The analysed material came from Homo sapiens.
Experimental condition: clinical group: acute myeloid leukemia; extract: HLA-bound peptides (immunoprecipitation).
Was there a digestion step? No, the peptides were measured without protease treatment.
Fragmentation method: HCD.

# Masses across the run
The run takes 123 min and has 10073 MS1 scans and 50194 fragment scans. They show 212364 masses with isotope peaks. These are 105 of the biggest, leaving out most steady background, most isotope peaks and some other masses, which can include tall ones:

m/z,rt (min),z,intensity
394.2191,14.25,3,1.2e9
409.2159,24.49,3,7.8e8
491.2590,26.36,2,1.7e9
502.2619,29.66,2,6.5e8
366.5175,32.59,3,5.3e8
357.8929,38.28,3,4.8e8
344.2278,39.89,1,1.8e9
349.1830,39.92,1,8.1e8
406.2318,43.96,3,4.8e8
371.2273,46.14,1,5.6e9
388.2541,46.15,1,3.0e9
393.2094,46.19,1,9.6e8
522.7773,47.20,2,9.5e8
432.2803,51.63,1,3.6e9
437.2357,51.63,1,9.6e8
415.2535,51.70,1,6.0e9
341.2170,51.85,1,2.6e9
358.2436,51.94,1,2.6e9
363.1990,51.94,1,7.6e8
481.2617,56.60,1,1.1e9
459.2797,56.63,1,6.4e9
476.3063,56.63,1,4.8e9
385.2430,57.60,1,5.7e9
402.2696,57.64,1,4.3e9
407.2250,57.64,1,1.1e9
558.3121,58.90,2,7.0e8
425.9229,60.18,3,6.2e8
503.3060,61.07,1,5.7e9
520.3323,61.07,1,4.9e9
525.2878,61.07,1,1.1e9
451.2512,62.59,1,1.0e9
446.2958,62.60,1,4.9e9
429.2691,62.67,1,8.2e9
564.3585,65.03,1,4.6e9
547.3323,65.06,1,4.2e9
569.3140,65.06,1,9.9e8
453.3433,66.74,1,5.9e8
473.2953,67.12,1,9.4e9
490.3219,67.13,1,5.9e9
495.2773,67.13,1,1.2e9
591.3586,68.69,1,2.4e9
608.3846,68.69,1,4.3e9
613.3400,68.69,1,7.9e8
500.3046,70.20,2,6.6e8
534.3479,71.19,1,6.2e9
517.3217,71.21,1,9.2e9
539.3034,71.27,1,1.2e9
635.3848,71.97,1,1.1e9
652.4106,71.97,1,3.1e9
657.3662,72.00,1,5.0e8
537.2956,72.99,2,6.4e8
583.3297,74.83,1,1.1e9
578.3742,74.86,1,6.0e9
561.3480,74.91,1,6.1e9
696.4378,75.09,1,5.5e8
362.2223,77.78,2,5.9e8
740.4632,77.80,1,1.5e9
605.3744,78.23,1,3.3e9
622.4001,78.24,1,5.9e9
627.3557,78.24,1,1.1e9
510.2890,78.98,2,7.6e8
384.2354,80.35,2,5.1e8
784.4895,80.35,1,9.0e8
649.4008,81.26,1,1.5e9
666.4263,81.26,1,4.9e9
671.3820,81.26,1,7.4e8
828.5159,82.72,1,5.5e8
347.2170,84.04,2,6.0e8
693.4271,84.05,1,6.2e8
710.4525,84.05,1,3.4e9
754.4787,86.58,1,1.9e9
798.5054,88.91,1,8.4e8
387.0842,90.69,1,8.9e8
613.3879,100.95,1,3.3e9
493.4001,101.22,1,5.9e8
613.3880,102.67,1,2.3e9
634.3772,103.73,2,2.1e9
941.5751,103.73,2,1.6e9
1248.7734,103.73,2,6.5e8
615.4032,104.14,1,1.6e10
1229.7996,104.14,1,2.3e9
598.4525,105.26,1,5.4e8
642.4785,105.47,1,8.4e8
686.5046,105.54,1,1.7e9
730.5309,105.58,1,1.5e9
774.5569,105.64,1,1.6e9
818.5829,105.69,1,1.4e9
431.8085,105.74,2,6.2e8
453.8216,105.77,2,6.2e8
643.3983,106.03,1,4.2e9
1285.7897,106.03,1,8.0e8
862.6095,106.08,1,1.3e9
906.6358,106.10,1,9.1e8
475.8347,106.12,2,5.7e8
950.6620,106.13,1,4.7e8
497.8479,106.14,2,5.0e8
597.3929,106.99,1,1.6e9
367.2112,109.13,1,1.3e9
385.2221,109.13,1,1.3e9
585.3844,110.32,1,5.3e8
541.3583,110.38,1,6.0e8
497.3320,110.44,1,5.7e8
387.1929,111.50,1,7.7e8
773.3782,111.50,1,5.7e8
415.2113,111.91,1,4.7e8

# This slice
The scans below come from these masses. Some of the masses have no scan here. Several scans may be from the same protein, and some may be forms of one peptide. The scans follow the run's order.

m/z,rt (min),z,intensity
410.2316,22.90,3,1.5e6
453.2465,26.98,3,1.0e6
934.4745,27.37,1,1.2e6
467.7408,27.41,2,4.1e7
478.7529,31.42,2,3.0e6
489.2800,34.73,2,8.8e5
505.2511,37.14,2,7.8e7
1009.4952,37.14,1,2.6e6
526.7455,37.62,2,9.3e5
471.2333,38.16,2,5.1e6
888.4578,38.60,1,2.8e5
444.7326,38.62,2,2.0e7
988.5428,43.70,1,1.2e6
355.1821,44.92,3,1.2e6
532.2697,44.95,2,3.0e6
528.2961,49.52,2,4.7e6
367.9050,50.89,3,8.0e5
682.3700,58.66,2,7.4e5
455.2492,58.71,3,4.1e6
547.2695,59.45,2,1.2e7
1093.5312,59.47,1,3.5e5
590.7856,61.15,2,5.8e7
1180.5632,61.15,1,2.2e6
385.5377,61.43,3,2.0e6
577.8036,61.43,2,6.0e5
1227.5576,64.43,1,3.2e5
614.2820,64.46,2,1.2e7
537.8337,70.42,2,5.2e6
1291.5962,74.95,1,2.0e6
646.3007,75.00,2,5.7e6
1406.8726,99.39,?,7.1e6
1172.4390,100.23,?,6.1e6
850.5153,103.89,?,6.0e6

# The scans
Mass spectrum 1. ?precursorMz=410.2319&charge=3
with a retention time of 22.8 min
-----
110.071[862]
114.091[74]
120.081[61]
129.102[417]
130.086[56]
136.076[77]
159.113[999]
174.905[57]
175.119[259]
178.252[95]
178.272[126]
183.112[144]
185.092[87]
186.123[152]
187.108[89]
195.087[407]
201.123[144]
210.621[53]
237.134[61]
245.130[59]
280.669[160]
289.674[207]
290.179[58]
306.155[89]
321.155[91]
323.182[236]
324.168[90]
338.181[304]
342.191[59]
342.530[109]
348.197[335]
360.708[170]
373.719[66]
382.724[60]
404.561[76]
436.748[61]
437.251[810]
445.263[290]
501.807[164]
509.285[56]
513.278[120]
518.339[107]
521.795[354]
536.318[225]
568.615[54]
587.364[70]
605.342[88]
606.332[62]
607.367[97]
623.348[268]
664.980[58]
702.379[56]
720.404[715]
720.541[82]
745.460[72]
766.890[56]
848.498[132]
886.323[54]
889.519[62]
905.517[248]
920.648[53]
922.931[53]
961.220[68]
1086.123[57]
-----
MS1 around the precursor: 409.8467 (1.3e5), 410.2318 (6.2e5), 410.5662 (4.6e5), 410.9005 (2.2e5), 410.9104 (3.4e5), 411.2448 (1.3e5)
Candidate: SVHGKPSVVYR
Confidence in the match: very strong
Not ruled out: n/a
From: Protein RER1 (RER1, O15258)
What each peak is: imm. H at 110.071; imm. Y at 136.076; a2 at 159.113; y1 at 175.119; PS internal at 185.092; GK internal at 186.123; b2 at 187.108; HG internal at 195.087; VH internal at 237.134; b3-18 at 306.155; y2-17 at 321.155; HGK internal at 323.182; b3 at 324.168; y2 at 338.181; y9^3 at 348.197; y6^2 at 360.708; p-17^3 at 404.561; y3 at 437.251; b5 at 509.285; y9-17^2 at 513.278; y9^2 at 521.795; y4 at 536.318; y5-18 at 605.342; b6 at 606.332; y5 at 623.348; y6 at 720.404; y7 at 848.498; y8 at 905.517

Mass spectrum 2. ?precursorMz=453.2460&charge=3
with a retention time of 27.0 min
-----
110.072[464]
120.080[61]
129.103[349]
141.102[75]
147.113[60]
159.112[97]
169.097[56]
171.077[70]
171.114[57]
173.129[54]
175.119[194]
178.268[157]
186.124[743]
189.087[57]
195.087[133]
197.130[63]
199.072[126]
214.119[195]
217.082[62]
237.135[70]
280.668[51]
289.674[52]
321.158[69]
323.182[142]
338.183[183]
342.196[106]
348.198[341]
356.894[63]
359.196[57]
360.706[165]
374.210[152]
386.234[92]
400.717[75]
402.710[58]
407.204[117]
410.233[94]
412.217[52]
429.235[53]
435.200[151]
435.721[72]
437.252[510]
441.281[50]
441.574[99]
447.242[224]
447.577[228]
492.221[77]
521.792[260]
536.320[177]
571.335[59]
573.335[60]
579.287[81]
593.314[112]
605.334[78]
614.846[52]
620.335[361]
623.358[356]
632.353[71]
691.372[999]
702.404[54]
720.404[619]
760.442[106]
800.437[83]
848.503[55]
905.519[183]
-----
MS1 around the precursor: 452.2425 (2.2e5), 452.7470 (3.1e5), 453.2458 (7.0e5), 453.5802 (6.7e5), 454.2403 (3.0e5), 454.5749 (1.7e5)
Relative to scan 1, this peptide measures about 129.04 Da heavier. Recurring here: scan 1's y4, y5, y6, y6^2, y7, y8, y9^2 and y9^3.
Candidate: ESVHGKPSVVYR
Confidence in the match: very strong
Not ruled out: n/a
From: Protein RER1 (RER1, O15258)
What each peak is: imm. H at 110.072; y1 at 175.119; GK internal at 186.124; a2 at 189.087; HG internal at 195.087; b2-18 at 199.072; b2 at 217.082; VH internal at 237.135; y2-17 at 321.158; HGK internal at 323.182; y2 at 338.183; y9^3 at 348.198; y6^2 at 360.706; b8-18^2 at 402.710; y11^3 at 410.233; b4-18 at 435.200; y3 at 437.252; p-18^3 at 447.242; p-17^3 at 447.577; b5-18 at 492.221; y9^2 at 521.792; y4 at 536.320; y10^2 at 571.335; y5-18 at 605.334; y11^2 at 614.846; y5 at 623.358; y6-18 at 702.404; y6 at 720.404; y7 at 848.503; y8 at 905.519

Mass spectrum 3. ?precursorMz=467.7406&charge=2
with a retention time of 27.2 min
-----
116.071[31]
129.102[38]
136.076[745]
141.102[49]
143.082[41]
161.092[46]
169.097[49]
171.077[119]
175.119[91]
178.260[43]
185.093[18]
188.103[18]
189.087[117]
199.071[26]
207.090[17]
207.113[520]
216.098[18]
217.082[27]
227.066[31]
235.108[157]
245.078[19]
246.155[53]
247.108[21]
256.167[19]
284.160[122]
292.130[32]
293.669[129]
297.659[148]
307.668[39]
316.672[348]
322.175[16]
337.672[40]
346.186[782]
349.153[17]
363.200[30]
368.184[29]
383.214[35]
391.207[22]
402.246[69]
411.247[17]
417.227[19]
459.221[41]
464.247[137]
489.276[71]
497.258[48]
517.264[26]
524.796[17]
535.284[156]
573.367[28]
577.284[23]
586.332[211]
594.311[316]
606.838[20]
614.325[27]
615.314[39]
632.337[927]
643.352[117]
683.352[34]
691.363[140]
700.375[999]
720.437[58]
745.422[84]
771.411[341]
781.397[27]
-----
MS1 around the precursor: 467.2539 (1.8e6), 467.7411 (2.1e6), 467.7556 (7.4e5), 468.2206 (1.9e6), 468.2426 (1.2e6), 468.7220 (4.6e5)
Candidate: YAGGPSGVAR
Confidence in the match: very strong
Not ruled out: n/a
From: Docking protein 3 (DOK3, Q7L591)
What each peak is: imm. Y at 136.076; y1 at 175.119; PS internal at 185.093; a2 at 207.113; b2 at 235.108; y2 at 246.155; b3 at 292.130; y6^2 at 293.669; b4 at 349.153; y4 at 402.246; y5 at 489.276; y6 at 586.332; y7 at 643.352; y8-17 at 683.352; y8 at 700.375; y9 at 771.411

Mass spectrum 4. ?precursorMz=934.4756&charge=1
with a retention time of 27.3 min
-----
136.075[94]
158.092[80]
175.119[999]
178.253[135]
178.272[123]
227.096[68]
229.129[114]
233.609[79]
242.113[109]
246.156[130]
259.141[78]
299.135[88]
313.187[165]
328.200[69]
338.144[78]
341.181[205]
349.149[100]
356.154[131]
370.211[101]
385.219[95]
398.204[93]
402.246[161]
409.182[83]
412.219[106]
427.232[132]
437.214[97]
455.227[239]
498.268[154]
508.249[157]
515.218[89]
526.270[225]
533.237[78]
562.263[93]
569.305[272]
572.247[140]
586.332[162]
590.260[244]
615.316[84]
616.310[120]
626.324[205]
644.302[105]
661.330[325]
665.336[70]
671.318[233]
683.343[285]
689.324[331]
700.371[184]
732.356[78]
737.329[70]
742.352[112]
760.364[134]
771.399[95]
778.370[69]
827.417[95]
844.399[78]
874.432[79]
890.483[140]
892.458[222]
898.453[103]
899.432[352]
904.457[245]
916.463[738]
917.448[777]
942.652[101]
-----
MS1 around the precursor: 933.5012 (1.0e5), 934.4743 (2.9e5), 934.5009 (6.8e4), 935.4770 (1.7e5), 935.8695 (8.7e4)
Same neutral mass as scan 3, at another charge and at about the same time. The peaks in common include scan 3's b4, y1, y2, y4, y6 and y8.
Candidate: YAGGPSGVAR
Confidence in the match: very strong
Not ruled out: n/a
From: Docking protein 3 (DOK3, Q7L591)
What each peak is: imm. Y at 136.075; y1 at 175.119; GPS internal at 242.113; y2 at 246.156; GGPS internal at 299.135; PSGV internal at 341.181; b4 at 349.149; y4 at 402.246; PSGVA internal at 412.219; b6-18 at 515.218; b6 at 533.237; a7 at 562.263; y6-17 at 569.305; b7-18 at 572.247; y6 at 586.332; b7 at 590.260; y7-17 at 626.324; a8 at 661.330; b8-18 at 671.318; y8-17 at 683.343; b8 at 689.324; y8 at 700.371; b9-18 at 742.352; b9 at 760.364; p-18 at 916.463; p-17 at 917.448

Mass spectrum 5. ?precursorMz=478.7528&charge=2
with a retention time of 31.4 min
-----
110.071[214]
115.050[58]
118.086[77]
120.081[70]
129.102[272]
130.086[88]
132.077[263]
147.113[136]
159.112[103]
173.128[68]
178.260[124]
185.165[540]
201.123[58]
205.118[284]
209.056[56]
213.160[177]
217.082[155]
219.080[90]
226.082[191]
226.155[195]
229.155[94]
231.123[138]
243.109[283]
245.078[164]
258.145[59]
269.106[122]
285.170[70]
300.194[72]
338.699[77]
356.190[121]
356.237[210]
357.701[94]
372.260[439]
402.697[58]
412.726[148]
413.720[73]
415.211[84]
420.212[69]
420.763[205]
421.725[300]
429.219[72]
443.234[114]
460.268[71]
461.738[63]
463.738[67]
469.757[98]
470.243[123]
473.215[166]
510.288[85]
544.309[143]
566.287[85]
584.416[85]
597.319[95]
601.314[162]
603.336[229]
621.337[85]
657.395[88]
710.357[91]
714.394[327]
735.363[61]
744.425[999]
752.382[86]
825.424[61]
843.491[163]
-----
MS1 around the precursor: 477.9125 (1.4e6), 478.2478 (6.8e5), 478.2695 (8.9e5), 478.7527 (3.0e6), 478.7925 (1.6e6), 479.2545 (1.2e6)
Candidate: NQLKHMSV
Confidence in the match: very strong
Not ruled out: n/a
From: Replication protein A 32 kDa subunit (RPA2, P15927)
What each peak is: imm. H at 110.071; y1 at 118.086; y2 at 205.118; b2-17 at 226.082; b2 at 243.109; b3 at 356.190; y6^2 at 357.701; y7-18^2 at 412.726; b7^2 at 420.212; y7^2 at 421.725; p-17^2 at 470.243; y4 at 473.215; LKHM internal at 510.288; y5 at 601.314; b5-18 at 603.336; b5 at 621.337; y6 at 714.394; b6-17 at 735.363; b6 at 752.382; y7-17 at 825.424

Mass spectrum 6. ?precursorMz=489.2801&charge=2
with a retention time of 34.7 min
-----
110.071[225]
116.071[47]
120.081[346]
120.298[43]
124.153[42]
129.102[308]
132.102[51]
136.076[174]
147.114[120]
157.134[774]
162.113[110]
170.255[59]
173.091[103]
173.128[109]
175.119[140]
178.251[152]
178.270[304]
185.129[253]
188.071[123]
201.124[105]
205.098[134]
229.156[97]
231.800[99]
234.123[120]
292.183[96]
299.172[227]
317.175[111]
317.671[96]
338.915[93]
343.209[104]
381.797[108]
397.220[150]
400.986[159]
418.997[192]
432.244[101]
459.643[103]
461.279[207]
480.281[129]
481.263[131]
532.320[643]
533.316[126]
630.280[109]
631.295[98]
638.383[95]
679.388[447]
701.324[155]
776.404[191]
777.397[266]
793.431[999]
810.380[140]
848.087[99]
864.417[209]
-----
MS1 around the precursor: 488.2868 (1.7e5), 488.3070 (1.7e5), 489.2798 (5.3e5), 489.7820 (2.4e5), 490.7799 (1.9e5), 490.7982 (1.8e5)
Candidate: ALNFAARSK
Confidence in the match: very strong
Not ruled out: n/a
From: Kinesin-like protein KIF22 (KIF22, Q14807)
What each peak is: imm. F at 120.081; y1-18 at 129.102; y1 at 147.114; a2 at 157.134; b2 at 185.129; b3 at 299.172; y7^2 at 397.220; y4 at 461.279; y5 at 532.320; y6 at 679.388; y7-17 at 776.404; y7 at 793.431

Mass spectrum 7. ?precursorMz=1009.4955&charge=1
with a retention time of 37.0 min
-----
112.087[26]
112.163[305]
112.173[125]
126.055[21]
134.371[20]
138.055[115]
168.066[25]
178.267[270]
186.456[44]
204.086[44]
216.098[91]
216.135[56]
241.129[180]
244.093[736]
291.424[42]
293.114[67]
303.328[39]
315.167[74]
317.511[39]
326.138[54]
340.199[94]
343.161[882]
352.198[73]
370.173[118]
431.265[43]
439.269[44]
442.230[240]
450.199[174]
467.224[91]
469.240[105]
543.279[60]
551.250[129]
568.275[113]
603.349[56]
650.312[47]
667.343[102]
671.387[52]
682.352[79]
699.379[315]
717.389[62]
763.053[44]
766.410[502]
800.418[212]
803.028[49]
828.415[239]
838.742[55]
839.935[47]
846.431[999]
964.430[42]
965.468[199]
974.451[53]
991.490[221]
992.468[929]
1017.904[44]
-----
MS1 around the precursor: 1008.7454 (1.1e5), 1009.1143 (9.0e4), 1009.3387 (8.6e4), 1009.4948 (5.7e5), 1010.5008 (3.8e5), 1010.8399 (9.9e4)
Candidate: NEVVTREY
Confidence in the match: very strong
Not ruled out: n/a
From: Large ribosomal subunit protein eL31 (RPL31, P62899)
What each peak is: imm. R-17 at 112.087; a2 at 216.098; b2 at 244.093; y2-18 at 293.114; a3 at 315.167; b3 at 343.161; b4 at 442.230; y3 at 467.224; b5 at 543.279; y4-17 at 551.250; y4 at 568.275; y5-17 at 650.312; y5 at 667.343; a6 at 671.387; b6-17 at 682.352; b6 at 699.379; y6 at 766.410; b7 at 828.415; p-18 at 991.490; p-17 at 992.468

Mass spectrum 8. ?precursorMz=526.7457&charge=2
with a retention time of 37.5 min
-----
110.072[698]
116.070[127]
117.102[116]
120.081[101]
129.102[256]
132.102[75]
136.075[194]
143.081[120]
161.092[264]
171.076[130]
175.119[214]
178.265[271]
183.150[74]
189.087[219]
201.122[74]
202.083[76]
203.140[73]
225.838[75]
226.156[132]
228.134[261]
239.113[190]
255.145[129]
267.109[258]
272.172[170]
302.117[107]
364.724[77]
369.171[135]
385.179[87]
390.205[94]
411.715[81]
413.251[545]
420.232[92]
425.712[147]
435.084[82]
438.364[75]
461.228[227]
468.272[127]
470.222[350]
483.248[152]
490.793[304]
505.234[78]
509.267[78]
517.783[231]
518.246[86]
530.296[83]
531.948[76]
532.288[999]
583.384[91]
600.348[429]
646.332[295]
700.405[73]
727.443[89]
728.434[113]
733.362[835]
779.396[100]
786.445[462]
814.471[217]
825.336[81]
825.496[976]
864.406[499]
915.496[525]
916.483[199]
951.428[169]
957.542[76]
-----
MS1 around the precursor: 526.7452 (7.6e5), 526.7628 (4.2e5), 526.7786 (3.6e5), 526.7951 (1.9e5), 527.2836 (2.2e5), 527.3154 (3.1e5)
Candidate: TSMSNPYPR
Confidence in the match: very strong
Not ruled out: n/a
From: Fos-related antigen 2 (FOSL2, P15408)
What each peak is: imm. Y at 136.075; a2 at 161.092; b2-18 at 171.076; y1 at 175.119; b2 at 189.087; y2-17 at 255.145; y2 at 272.172; b3-18 at 302.117; y4 at 532.288; y5 at 646.332; y6 at 733.362; y7 at 864.406; y8 at 951.428

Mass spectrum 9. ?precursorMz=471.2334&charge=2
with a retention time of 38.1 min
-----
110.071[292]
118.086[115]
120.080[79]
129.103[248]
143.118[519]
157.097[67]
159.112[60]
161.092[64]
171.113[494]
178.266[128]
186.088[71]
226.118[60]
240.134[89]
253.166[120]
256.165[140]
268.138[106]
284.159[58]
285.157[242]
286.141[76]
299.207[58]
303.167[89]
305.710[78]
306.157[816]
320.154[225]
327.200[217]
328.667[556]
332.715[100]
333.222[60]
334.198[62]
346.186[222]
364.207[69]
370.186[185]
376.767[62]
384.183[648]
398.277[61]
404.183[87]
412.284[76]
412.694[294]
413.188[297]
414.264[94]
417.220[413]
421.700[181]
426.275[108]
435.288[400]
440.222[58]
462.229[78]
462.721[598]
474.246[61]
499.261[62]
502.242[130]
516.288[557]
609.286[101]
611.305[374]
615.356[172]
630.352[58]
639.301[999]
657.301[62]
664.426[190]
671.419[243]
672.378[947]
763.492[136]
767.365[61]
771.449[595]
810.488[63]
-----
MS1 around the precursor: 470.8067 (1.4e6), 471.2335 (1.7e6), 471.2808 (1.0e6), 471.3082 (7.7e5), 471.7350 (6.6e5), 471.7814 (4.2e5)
Candidate: (-17.03)-QRFSHQGV
Confidence in the match: very strong
Not ruled out: n/a
From: Eukaryotic translation initiation factor 3 subunit B (EIF3B, P55884)
What each peak is: imm. H at 110.071; y1 at 118.086; imm. F at 120.080; y2-18 at 157.097; b2 at 268.138; y3-18 at 285.157; y3-17 at 286.141; y3 at 303.167; b5^2 at 320.154; b6^2 at 384.183; b7-17^2 at 404.183; b7^2 at 412.694; y4 at 440.222; p-18^2 at 462.229; p-17^2 at 462.721; a4 at 474.246; b4 at 502.242; a5 at 611.305; b5 at 639.301; y6-17 at 657.301; b6 at 767.365

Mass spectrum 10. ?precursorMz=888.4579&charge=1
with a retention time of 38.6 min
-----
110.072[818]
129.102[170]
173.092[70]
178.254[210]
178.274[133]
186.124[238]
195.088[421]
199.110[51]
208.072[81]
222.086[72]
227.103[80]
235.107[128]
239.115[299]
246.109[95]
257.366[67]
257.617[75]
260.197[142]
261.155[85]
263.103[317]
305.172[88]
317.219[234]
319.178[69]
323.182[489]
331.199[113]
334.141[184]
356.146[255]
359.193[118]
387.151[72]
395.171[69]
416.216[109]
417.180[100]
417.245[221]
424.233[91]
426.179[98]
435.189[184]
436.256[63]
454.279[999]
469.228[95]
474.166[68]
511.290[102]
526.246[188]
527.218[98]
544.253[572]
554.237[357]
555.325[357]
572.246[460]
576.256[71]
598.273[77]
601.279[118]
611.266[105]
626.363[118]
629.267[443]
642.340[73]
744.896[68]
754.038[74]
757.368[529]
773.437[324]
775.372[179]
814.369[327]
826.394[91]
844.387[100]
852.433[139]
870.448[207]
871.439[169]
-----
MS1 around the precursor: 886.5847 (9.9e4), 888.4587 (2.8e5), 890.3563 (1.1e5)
Candidate: DFATHGKL
Confidence in the match: very strong
Not ruled out: n/a
From: [F-actin]-monooxygenase MICAL1 (MICAL1, Q8TDZ2)
What each peak is: imm. H at 110.072; AT internal at 173.092; GK internal at 186.124; HG internal at 195.088; a2 at 235.107; TH internal at 239.115; y2 at 260.197; b2 at 263.103; y3 at 317.219; HGK internal at 323.182; b3 at 334.141; b4-18 at 417.180; THGK internal at 424.233; b4 at 435.189; y4 at 454.279; a5 at 544.253; b5-18 at 554.237; y5 at 555.325; b5 at 572.246; b6-18 at 611.266; y6 at 626.363; b6 at 629.267; b7 at 757.368; y7 at 773.437; p-18 at 870.448; p-17 at 871.439

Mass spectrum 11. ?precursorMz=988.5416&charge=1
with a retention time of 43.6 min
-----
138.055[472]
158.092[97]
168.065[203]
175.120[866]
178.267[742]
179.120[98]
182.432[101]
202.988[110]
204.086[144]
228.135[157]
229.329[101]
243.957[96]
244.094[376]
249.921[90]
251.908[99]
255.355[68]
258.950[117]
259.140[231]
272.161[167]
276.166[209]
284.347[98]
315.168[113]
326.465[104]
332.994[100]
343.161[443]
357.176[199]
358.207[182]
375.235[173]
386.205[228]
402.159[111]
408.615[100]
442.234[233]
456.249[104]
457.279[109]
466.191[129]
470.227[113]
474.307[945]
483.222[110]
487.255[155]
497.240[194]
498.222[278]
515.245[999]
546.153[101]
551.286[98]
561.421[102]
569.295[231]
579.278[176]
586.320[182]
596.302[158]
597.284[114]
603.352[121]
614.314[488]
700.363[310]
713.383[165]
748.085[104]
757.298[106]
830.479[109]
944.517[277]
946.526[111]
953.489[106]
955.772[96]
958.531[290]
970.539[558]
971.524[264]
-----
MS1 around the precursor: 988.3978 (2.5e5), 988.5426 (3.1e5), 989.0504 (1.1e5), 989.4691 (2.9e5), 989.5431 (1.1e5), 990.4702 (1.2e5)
Candidate: SAINEVVTR
Confidence in the match: very strong
Not ruled out: n/a
From: Large ribosomal subunit protein eL31 (RPL31, P62899)
What each peak is: y1 at 175.120; IN internal at 228.135; NE internal at 244.094; b3 at 272.161; y2 at 276.166; NEV internal at 343.161; INE internal at 357.176; a4 at 358.207; y3 at 375.235; b4 at 386.205; INEV internal at 456.249; y4-17 at 457.279; y4 at 474.307; b5-18 at 497.240; b5-17 at 498.222; b5 at 515.245; y5-17 at 586.320; b6-18 at 596.302; b6-17 at 597.284; y5 at 603.352; b6 at 614.314; y6-17 at 700.363; b7 at 713.383; y7 at 830.479; p-18 at 970.539; p-17 at 971.524

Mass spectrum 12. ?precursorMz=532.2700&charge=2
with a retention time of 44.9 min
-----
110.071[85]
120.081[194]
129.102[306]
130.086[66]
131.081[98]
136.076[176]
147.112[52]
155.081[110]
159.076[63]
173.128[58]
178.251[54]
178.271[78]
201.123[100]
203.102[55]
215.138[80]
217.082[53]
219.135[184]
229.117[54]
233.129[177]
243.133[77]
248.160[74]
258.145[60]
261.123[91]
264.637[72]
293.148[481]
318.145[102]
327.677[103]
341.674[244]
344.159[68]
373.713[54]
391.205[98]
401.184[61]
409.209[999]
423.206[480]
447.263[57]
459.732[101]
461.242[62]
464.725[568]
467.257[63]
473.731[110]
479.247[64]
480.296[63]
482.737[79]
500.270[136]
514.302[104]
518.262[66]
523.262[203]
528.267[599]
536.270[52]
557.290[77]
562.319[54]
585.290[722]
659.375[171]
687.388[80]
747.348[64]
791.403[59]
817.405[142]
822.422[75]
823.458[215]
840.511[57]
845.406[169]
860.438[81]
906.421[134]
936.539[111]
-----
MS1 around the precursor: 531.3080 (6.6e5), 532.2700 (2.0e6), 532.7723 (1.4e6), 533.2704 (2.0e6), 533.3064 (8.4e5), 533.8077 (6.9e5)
Candidate: RSFHGPYTV
Confidence in the match: very strong
Not ruled out: n/a
From: Transient receptor potential cation channel subfamily M member 2 (TRPM2, O94759)
What each peak is: imm. H at 110.071; imm. F at 120.081; imm. Y at 136.076; GP internal at 155.081; y2-18 at 201.123; y2 at 219.135; PY-28 internal at 233.129; PY internal at 261.123; b4^2 at 264.637; b5^2 at 293.148; GPY internal at 318.145; b6^2 at 341.674; b3 at 391.205; b7^2 at 423.206; y4-18 at 461.242; b8-18^2 at 464.725; b8^2 at 473.731; y4 at 479.247; a4 at 500.270; y5-18 at 518.262; p-18^2 at 523.262; b4 at 528.267; y5 at 536.270; a5 at 557.290; b5 at 585.290; a7 at 817.405; b7 at 845.406

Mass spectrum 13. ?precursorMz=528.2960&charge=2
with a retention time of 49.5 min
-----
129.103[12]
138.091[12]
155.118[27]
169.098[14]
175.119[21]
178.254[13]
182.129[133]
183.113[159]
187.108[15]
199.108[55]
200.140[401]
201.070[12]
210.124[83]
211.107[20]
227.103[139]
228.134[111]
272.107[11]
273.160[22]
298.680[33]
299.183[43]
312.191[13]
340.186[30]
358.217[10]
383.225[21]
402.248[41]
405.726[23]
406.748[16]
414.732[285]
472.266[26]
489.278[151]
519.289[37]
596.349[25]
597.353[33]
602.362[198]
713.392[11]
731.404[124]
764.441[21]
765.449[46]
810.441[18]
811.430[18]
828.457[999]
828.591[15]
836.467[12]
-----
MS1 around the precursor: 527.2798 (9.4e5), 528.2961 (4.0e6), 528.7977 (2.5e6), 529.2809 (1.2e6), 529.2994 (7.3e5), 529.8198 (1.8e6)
Candidate: QVPEISGVAR
Confidence in the match: very strong
Not ruled out: n/a
From: [F-actin]-monooxygenase MICAL1 (MICAL1, Q8TDZ2)
What each peak is: y1 at 175.119; PE-28 internal at 199.108; a2 at 200.140; b2-18 at 210.124; b2-17 at 211.107; PE internal at 227.103; b2 at 228.134; PEI internal at 340.186; y4 at 402.248; y8-18^2 at 405.726; y8^2 at 414.732; y5 at 489.278; p-18^2 at 519.289; y6 at 602.362; y7-18 at 713.392; y7 at 731.404; b8 at 810.441; y8-17 at 811.430; y8 at 828.457

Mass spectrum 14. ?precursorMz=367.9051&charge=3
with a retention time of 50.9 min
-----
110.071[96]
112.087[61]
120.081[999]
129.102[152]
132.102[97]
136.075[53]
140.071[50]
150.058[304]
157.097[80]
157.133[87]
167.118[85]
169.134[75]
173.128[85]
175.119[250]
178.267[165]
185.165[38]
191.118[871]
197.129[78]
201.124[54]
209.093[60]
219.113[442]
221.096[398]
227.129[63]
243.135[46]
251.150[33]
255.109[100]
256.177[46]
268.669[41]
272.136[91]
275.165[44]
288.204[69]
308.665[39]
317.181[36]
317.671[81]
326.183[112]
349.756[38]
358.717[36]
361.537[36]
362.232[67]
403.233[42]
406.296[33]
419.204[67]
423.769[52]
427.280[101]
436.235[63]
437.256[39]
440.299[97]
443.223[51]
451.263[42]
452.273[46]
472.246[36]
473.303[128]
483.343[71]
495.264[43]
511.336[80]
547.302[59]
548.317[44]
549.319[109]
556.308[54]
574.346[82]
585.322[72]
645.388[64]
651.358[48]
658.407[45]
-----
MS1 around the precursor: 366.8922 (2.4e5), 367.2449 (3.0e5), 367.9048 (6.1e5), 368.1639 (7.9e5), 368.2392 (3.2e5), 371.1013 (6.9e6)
Candidate: RVLAAFLRR
Confidence in the match: strong
Not ruled out: n/a
From: Bcl-2-like protein 12 (BCL2L12, Q9HB09)
What each peak is: imm. R-17 at 112.087; b2-17^2 at 120.081; y1 at 175.119; b2 at 256.177; y6-17^2 at 358.717; p-17^3 at 362.232; LAAF internal at 403.233; y7^2 at 423.769; y3-17 at 427.280; b4 at 440.299; y8^2 at 473.303; a5 at 483.343; b5 at 511.336; y4-17 at 574.346; y5-17 at 645.388; b6 at 658.407

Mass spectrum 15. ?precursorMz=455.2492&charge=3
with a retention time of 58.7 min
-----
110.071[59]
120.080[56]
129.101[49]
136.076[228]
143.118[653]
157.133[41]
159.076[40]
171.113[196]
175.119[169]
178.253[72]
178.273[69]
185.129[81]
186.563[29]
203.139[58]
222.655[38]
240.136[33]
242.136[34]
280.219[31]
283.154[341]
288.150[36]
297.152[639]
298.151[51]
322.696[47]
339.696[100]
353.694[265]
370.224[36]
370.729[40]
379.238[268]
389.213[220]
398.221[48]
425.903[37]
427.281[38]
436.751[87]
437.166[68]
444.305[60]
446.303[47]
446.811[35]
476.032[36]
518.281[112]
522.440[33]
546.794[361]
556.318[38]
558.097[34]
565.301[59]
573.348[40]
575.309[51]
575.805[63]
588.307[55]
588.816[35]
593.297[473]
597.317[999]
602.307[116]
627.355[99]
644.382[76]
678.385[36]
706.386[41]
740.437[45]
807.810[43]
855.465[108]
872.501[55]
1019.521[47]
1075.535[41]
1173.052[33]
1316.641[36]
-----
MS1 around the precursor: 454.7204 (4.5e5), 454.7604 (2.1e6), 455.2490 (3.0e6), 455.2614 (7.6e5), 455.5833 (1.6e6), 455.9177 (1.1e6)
Candidate: AVTGYDLAEIRR
Confidence in the match: very strong
Not ruled out: n/a
From: WD repeat-containing protein 54 (WDR54, Q9H977)
What each peak is: imm. Y at 136.076; a2 at 143.118; LA-28 internal at 157.133; TG internal at 159.076; b2 at 171.113; y1 at 175.119; LA internal at 185.129; y3^2 at 222.655; y5^2 at 322.696; y6-17^2 at 370.729; y6^2 at 379.238; y3-17 at 427.281; y7^2 at 436.751; TGYD internal at 437.166; y3 at 444.305; y8^2 at 518.281; y9^2 at 546.794; y4-17 at 556.318; y4 at 573.348; y10-18^2 at 588.307; y10^2 at 597.317; y5-17 at 627.355; y5 at 644.382; y6-17 at 740.437; y7-17 at 855.465; y7 at 872.501

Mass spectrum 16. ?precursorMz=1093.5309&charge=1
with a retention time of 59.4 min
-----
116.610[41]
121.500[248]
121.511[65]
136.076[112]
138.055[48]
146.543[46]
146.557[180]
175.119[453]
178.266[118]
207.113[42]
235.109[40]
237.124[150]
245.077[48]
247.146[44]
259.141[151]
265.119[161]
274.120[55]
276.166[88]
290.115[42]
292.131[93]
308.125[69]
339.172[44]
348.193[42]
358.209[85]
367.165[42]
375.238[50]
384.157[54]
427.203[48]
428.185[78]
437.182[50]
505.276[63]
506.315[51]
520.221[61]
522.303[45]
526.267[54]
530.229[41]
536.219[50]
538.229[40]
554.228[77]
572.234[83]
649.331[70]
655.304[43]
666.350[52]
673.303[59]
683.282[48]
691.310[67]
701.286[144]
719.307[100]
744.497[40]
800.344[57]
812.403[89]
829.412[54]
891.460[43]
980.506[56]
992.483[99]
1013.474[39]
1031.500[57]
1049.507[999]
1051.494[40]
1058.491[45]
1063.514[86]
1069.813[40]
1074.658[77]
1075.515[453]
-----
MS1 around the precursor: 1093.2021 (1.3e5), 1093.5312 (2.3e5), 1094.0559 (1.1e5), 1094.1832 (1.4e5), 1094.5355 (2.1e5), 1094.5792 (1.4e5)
Candidate: TYYGSFVTR
Confidence in the match: very strong
Not ruled out: n/a
From: Eukaryotic translation initiation factor 3 subunit H (EIF3H, O15372)
What each peak is: imm. Y at 136.076; y1 at 175.119; a2 at 237.124; b2 at 265.119; GSF-18 internal at 274.120; y2 at 276.166; YGS-18 internal at 290.115; GSF internal at 292.131; YGS internal at 308.125; FVT internal at 348.193; y3 at 375.238; YYG internal at 384.157; b3 at 428.185; y4-17 at 505.276; y4 at 522.303; b5-18 at 554.228; b5 at 572.234; y6-17 at 649.331; y6 at 666.350; a6 at 691.310; b6-18 at 701.286; b6 at 719.307; y7-17 at 812.403; y7 at 829.412; y8 at 992.483; p-18 at 1075.515

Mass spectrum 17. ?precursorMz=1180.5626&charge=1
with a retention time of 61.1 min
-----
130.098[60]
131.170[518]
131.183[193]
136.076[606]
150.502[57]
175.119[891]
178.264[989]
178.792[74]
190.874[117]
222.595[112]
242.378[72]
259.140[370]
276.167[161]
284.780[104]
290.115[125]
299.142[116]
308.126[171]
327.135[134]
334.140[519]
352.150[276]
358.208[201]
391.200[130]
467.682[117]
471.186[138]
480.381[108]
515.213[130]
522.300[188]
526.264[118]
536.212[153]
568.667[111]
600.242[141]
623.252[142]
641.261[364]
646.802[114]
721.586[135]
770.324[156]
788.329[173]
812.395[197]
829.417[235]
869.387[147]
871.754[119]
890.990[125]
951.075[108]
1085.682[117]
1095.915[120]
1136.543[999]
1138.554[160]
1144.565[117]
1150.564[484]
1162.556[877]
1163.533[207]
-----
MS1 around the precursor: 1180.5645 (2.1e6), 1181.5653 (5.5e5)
Compared with scan 16, the neutral mass is about 87.03 Da heavier. The peaks in common include scan 16's y1, y2, y4 and y7. Moved by the same mass: scan 16's b2 to 352.150 (b3 here), b3 to 515.213 (b4 here).
Candidate: STYYGSFVTR
Confidence in the match: very strong
Not ruled out: n/a
From: Eukaryotic translation initiation factor 3 subunit H (EIF3H, O15372)
What each peak is: imm. Y at 136.076; y1 at 175.119; y2 at 276.167; YGS-18 internal at 290.115; YGS internal at 308.126; b3 at 352.150; GSFV internal at 391.200; YYGS internal at 471.186; b4 at 515.213; y4 at 522.300; b6-18 at 641.261; b7-18 at 788.329; y7-17 at 812.395; y7 at 829.417; p-18 at 1162.556; p-17 at 1163.533

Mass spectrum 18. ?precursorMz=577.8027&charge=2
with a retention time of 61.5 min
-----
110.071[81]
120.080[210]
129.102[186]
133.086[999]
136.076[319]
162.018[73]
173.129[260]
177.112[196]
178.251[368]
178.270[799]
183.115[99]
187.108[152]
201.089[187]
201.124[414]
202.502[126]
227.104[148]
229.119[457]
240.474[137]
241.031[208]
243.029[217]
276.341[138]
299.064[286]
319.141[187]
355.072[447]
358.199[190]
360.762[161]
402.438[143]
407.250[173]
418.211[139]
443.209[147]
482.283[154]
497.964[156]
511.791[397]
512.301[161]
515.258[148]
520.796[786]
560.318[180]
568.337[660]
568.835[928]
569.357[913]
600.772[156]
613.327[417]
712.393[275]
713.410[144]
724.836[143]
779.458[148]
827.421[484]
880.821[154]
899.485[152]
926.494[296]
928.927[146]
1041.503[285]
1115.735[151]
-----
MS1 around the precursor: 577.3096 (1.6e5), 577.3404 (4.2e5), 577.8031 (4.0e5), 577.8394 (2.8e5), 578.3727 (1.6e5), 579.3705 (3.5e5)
Candidate: IDVDVMARHV
Confidence in the match: very strong
Not ruled out: n/a
From: Dephospho-CoA kinase domain-containing protein (DCAKD, Q8WVC6)
What each peak is: imm. H at 110.071; a2 at 201.124; b2 at 229.119; b4 at 443.209; y4 at 482.283; y5 at 613.327; y6 at 712.393; y7 at 827.421; y8 at 926.494; y9 at 1041.503

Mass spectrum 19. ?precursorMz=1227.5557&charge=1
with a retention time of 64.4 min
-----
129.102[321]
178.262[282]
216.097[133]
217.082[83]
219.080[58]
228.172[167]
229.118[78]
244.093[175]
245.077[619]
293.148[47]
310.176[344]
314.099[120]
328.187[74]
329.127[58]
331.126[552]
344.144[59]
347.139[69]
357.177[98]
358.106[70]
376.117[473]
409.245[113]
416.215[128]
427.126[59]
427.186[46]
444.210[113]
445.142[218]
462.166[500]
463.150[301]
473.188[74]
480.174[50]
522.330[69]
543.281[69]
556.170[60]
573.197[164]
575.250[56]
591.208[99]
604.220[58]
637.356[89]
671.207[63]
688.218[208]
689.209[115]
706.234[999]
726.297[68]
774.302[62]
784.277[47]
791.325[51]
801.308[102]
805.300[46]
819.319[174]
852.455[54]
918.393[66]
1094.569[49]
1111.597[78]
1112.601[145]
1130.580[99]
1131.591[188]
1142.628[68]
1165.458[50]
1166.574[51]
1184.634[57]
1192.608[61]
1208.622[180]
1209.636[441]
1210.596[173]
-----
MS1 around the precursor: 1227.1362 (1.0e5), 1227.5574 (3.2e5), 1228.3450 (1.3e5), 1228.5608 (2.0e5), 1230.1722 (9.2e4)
Candidate: DEMSQDIVKY
Confidence in the match: very strong
Not ruled out: n/a
From: Eukaryotic translation initiation factor 3 subunit H (EIF3H, O15372)
What each peak is: SQ internal at 216.097; a2 at 217.082; MS internal at 219.080; VK internal at 228.172; DI internal at 229.118; QD internal at 244.093; b2 at 245.077; y2 at 310.176; DIV internal at 328.187; MSQ-18 internal at 329.127; SQD internal at 331.126; MSQ internal at 347.139; QDI internal at 357.177; b3 at 376.117; y3 at 409.245; SQDI internal at 444.210; MSQD internal at 462.166; b4 at 463.150; y4 at 522.330; b5-18 at 573.197; b5 at 591.208; y5 at 637.356; b6-18 at 688.218; b6-17 at 689.209; b6 at 706.234; a7 at 791.325; b7-18 at 801.308; b7 at 819.319; b8 at 918.393

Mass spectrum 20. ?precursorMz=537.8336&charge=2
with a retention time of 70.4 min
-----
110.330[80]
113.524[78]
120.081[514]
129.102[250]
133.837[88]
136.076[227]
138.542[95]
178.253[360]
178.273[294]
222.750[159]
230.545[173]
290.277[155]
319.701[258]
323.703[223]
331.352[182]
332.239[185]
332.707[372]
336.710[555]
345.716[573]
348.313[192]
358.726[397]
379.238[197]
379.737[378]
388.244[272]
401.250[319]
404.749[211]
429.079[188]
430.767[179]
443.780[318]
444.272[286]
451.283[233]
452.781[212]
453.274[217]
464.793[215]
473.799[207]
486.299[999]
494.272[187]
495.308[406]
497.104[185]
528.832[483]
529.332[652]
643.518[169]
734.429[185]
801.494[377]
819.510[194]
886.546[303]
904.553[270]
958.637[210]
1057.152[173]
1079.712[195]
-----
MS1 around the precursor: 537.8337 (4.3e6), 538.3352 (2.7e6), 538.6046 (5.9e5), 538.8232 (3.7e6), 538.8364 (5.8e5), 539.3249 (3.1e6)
Candidate: none found

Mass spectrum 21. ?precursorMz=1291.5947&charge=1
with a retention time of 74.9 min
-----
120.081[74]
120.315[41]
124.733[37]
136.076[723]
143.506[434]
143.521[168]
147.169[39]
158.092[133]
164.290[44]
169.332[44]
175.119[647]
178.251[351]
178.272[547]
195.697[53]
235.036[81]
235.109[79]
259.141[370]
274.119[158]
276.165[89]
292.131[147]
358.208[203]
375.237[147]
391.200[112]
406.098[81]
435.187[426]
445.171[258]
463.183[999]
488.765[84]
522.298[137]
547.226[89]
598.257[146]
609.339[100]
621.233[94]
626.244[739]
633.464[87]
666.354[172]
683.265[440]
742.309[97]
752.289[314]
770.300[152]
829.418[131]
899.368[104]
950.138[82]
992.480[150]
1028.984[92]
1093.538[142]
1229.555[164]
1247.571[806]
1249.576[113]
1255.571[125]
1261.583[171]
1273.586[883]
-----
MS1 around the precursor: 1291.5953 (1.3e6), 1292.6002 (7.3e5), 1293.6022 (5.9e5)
Compared with scan 17, the neutral mass is about 111.03 Da heavier. The peaks in common include that scan's y1, y2, y4 and y7. Moved by the same mass: that scan's b3 to 463.183 (b4 here), b4 to 626.244 (b5 here).
Candidate: (-17.03)-QSTYYGSFVTR
Confidence in the match: very strong
Not ruled out: n/a
From: Eukaryotic translation initiation factor 3 subunit H (EIF3H, O15372)
What each peak is: imm. F at 120.081; imm. Y at 136.076; y1 at 175.119; SF internal at 235.109; GSF-18 internal at 274.119; y2 at 276.165; GSF internal at 292.131; y3 at 375.237; GSFV internal at 391.200; a4 at 435.187; b4 at 463.183; y4 at 522.298; y5 at 609.339; b5 at 626.244; y6 at 666.354; b6 at 683.265; b7-18 at 752.289; b7 at 770.300; y7 at 829.418; b8-18 at 899.368; y8 at 992.480; y9 at 1093.538; p-18 at 1273.586

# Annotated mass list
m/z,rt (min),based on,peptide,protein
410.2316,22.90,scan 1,SVHGKPSVVYR,RER1
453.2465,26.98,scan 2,ESVHGKPSVVYR,RER1
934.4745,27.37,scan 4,YAGGPSGVAR,DOK3
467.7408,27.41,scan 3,YAGGPSGVAR,DOK3
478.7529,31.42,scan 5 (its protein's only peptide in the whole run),NQLKHMSV,RPA2 (rests on one peptide)
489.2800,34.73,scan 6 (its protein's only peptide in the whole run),ALNFAARSK,KIF22 (rests on one peptide)
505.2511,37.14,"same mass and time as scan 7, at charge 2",NEVVTREY,RPL31
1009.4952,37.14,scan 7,NEVVTREY,RPL31
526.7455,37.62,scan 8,TSMSNPYPR,FOSL2
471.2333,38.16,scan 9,(-17.03)-QRFSHQGV,EIF3B
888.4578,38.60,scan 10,DFATHGKL,MICAL1
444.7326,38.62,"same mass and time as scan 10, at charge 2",DFATHGKL,MICAL1
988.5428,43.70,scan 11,SAINEVVTR,RPL31
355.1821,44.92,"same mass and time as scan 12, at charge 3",RSFHGPYTV,TRPM2
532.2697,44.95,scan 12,RSFHGPYTV,TRPM2
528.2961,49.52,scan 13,QVPEISGVAR,MICAL1
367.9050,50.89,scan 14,RVLAAFLRR,BCL2L12
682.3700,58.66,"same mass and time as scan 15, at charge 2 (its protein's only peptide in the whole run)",AVTGYDLAEIRR,WDR54 (rests on one peptide)
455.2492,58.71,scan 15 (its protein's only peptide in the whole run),AVTGYDLAEIRR,WDR54 (rests on one peptide)
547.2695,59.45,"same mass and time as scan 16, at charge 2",TYYGSFVTR,EIF3H
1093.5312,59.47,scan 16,TYYGSFVTR,EIF3H
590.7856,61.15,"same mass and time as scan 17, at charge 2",STYYGSFVTR,EIF3H
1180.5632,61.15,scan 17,STYYGSFVTR,EIF3H
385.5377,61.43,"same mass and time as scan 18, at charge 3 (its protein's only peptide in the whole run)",IDVDVMARHV,DCAKD (rests on one peptide)
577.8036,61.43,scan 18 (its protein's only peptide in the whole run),IDVDVMARHV,DCAKD (rests on one peptide)
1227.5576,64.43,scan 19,DEMSQDIVKY,EIF3H
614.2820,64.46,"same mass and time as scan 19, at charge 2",DEMSQDIVKY,EIF3H
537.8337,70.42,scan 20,unknown,-
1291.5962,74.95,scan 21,(-17.03)-QSTYYGSFVTR,EIF3H
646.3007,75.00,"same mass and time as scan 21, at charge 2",(-17.03)-QSTYYGSFVTR,EIF3H
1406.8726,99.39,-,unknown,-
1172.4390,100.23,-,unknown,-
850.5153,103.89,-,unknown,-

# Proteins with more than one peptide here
- Scans 1 and 2: 2 peptides of Protein RER1 (RER1, O15258). These scans cover residues 9-20 of its 196 residues.
- Scans 7 and 11: 2 peptides of Large ribosomal subunit protein eL31 (RPL31, P62899). These scans cover residues 15-25 of its 125 residues.
- Scans 10 and 13: 2 peptides of [F-actin]-monooxygenase MICAL1 (MICAL1, Q8TDZ2). These scans cover residues 254-263 and 339-346 of its 1067 residues.
- Scans 16, 17, 19 and 21: 4 peptides of Eukaryotic translation initiation factor 3 subunit H (EIF3H, O15372). These scans cover residues 121-131 and 251-260 of its 352 residues.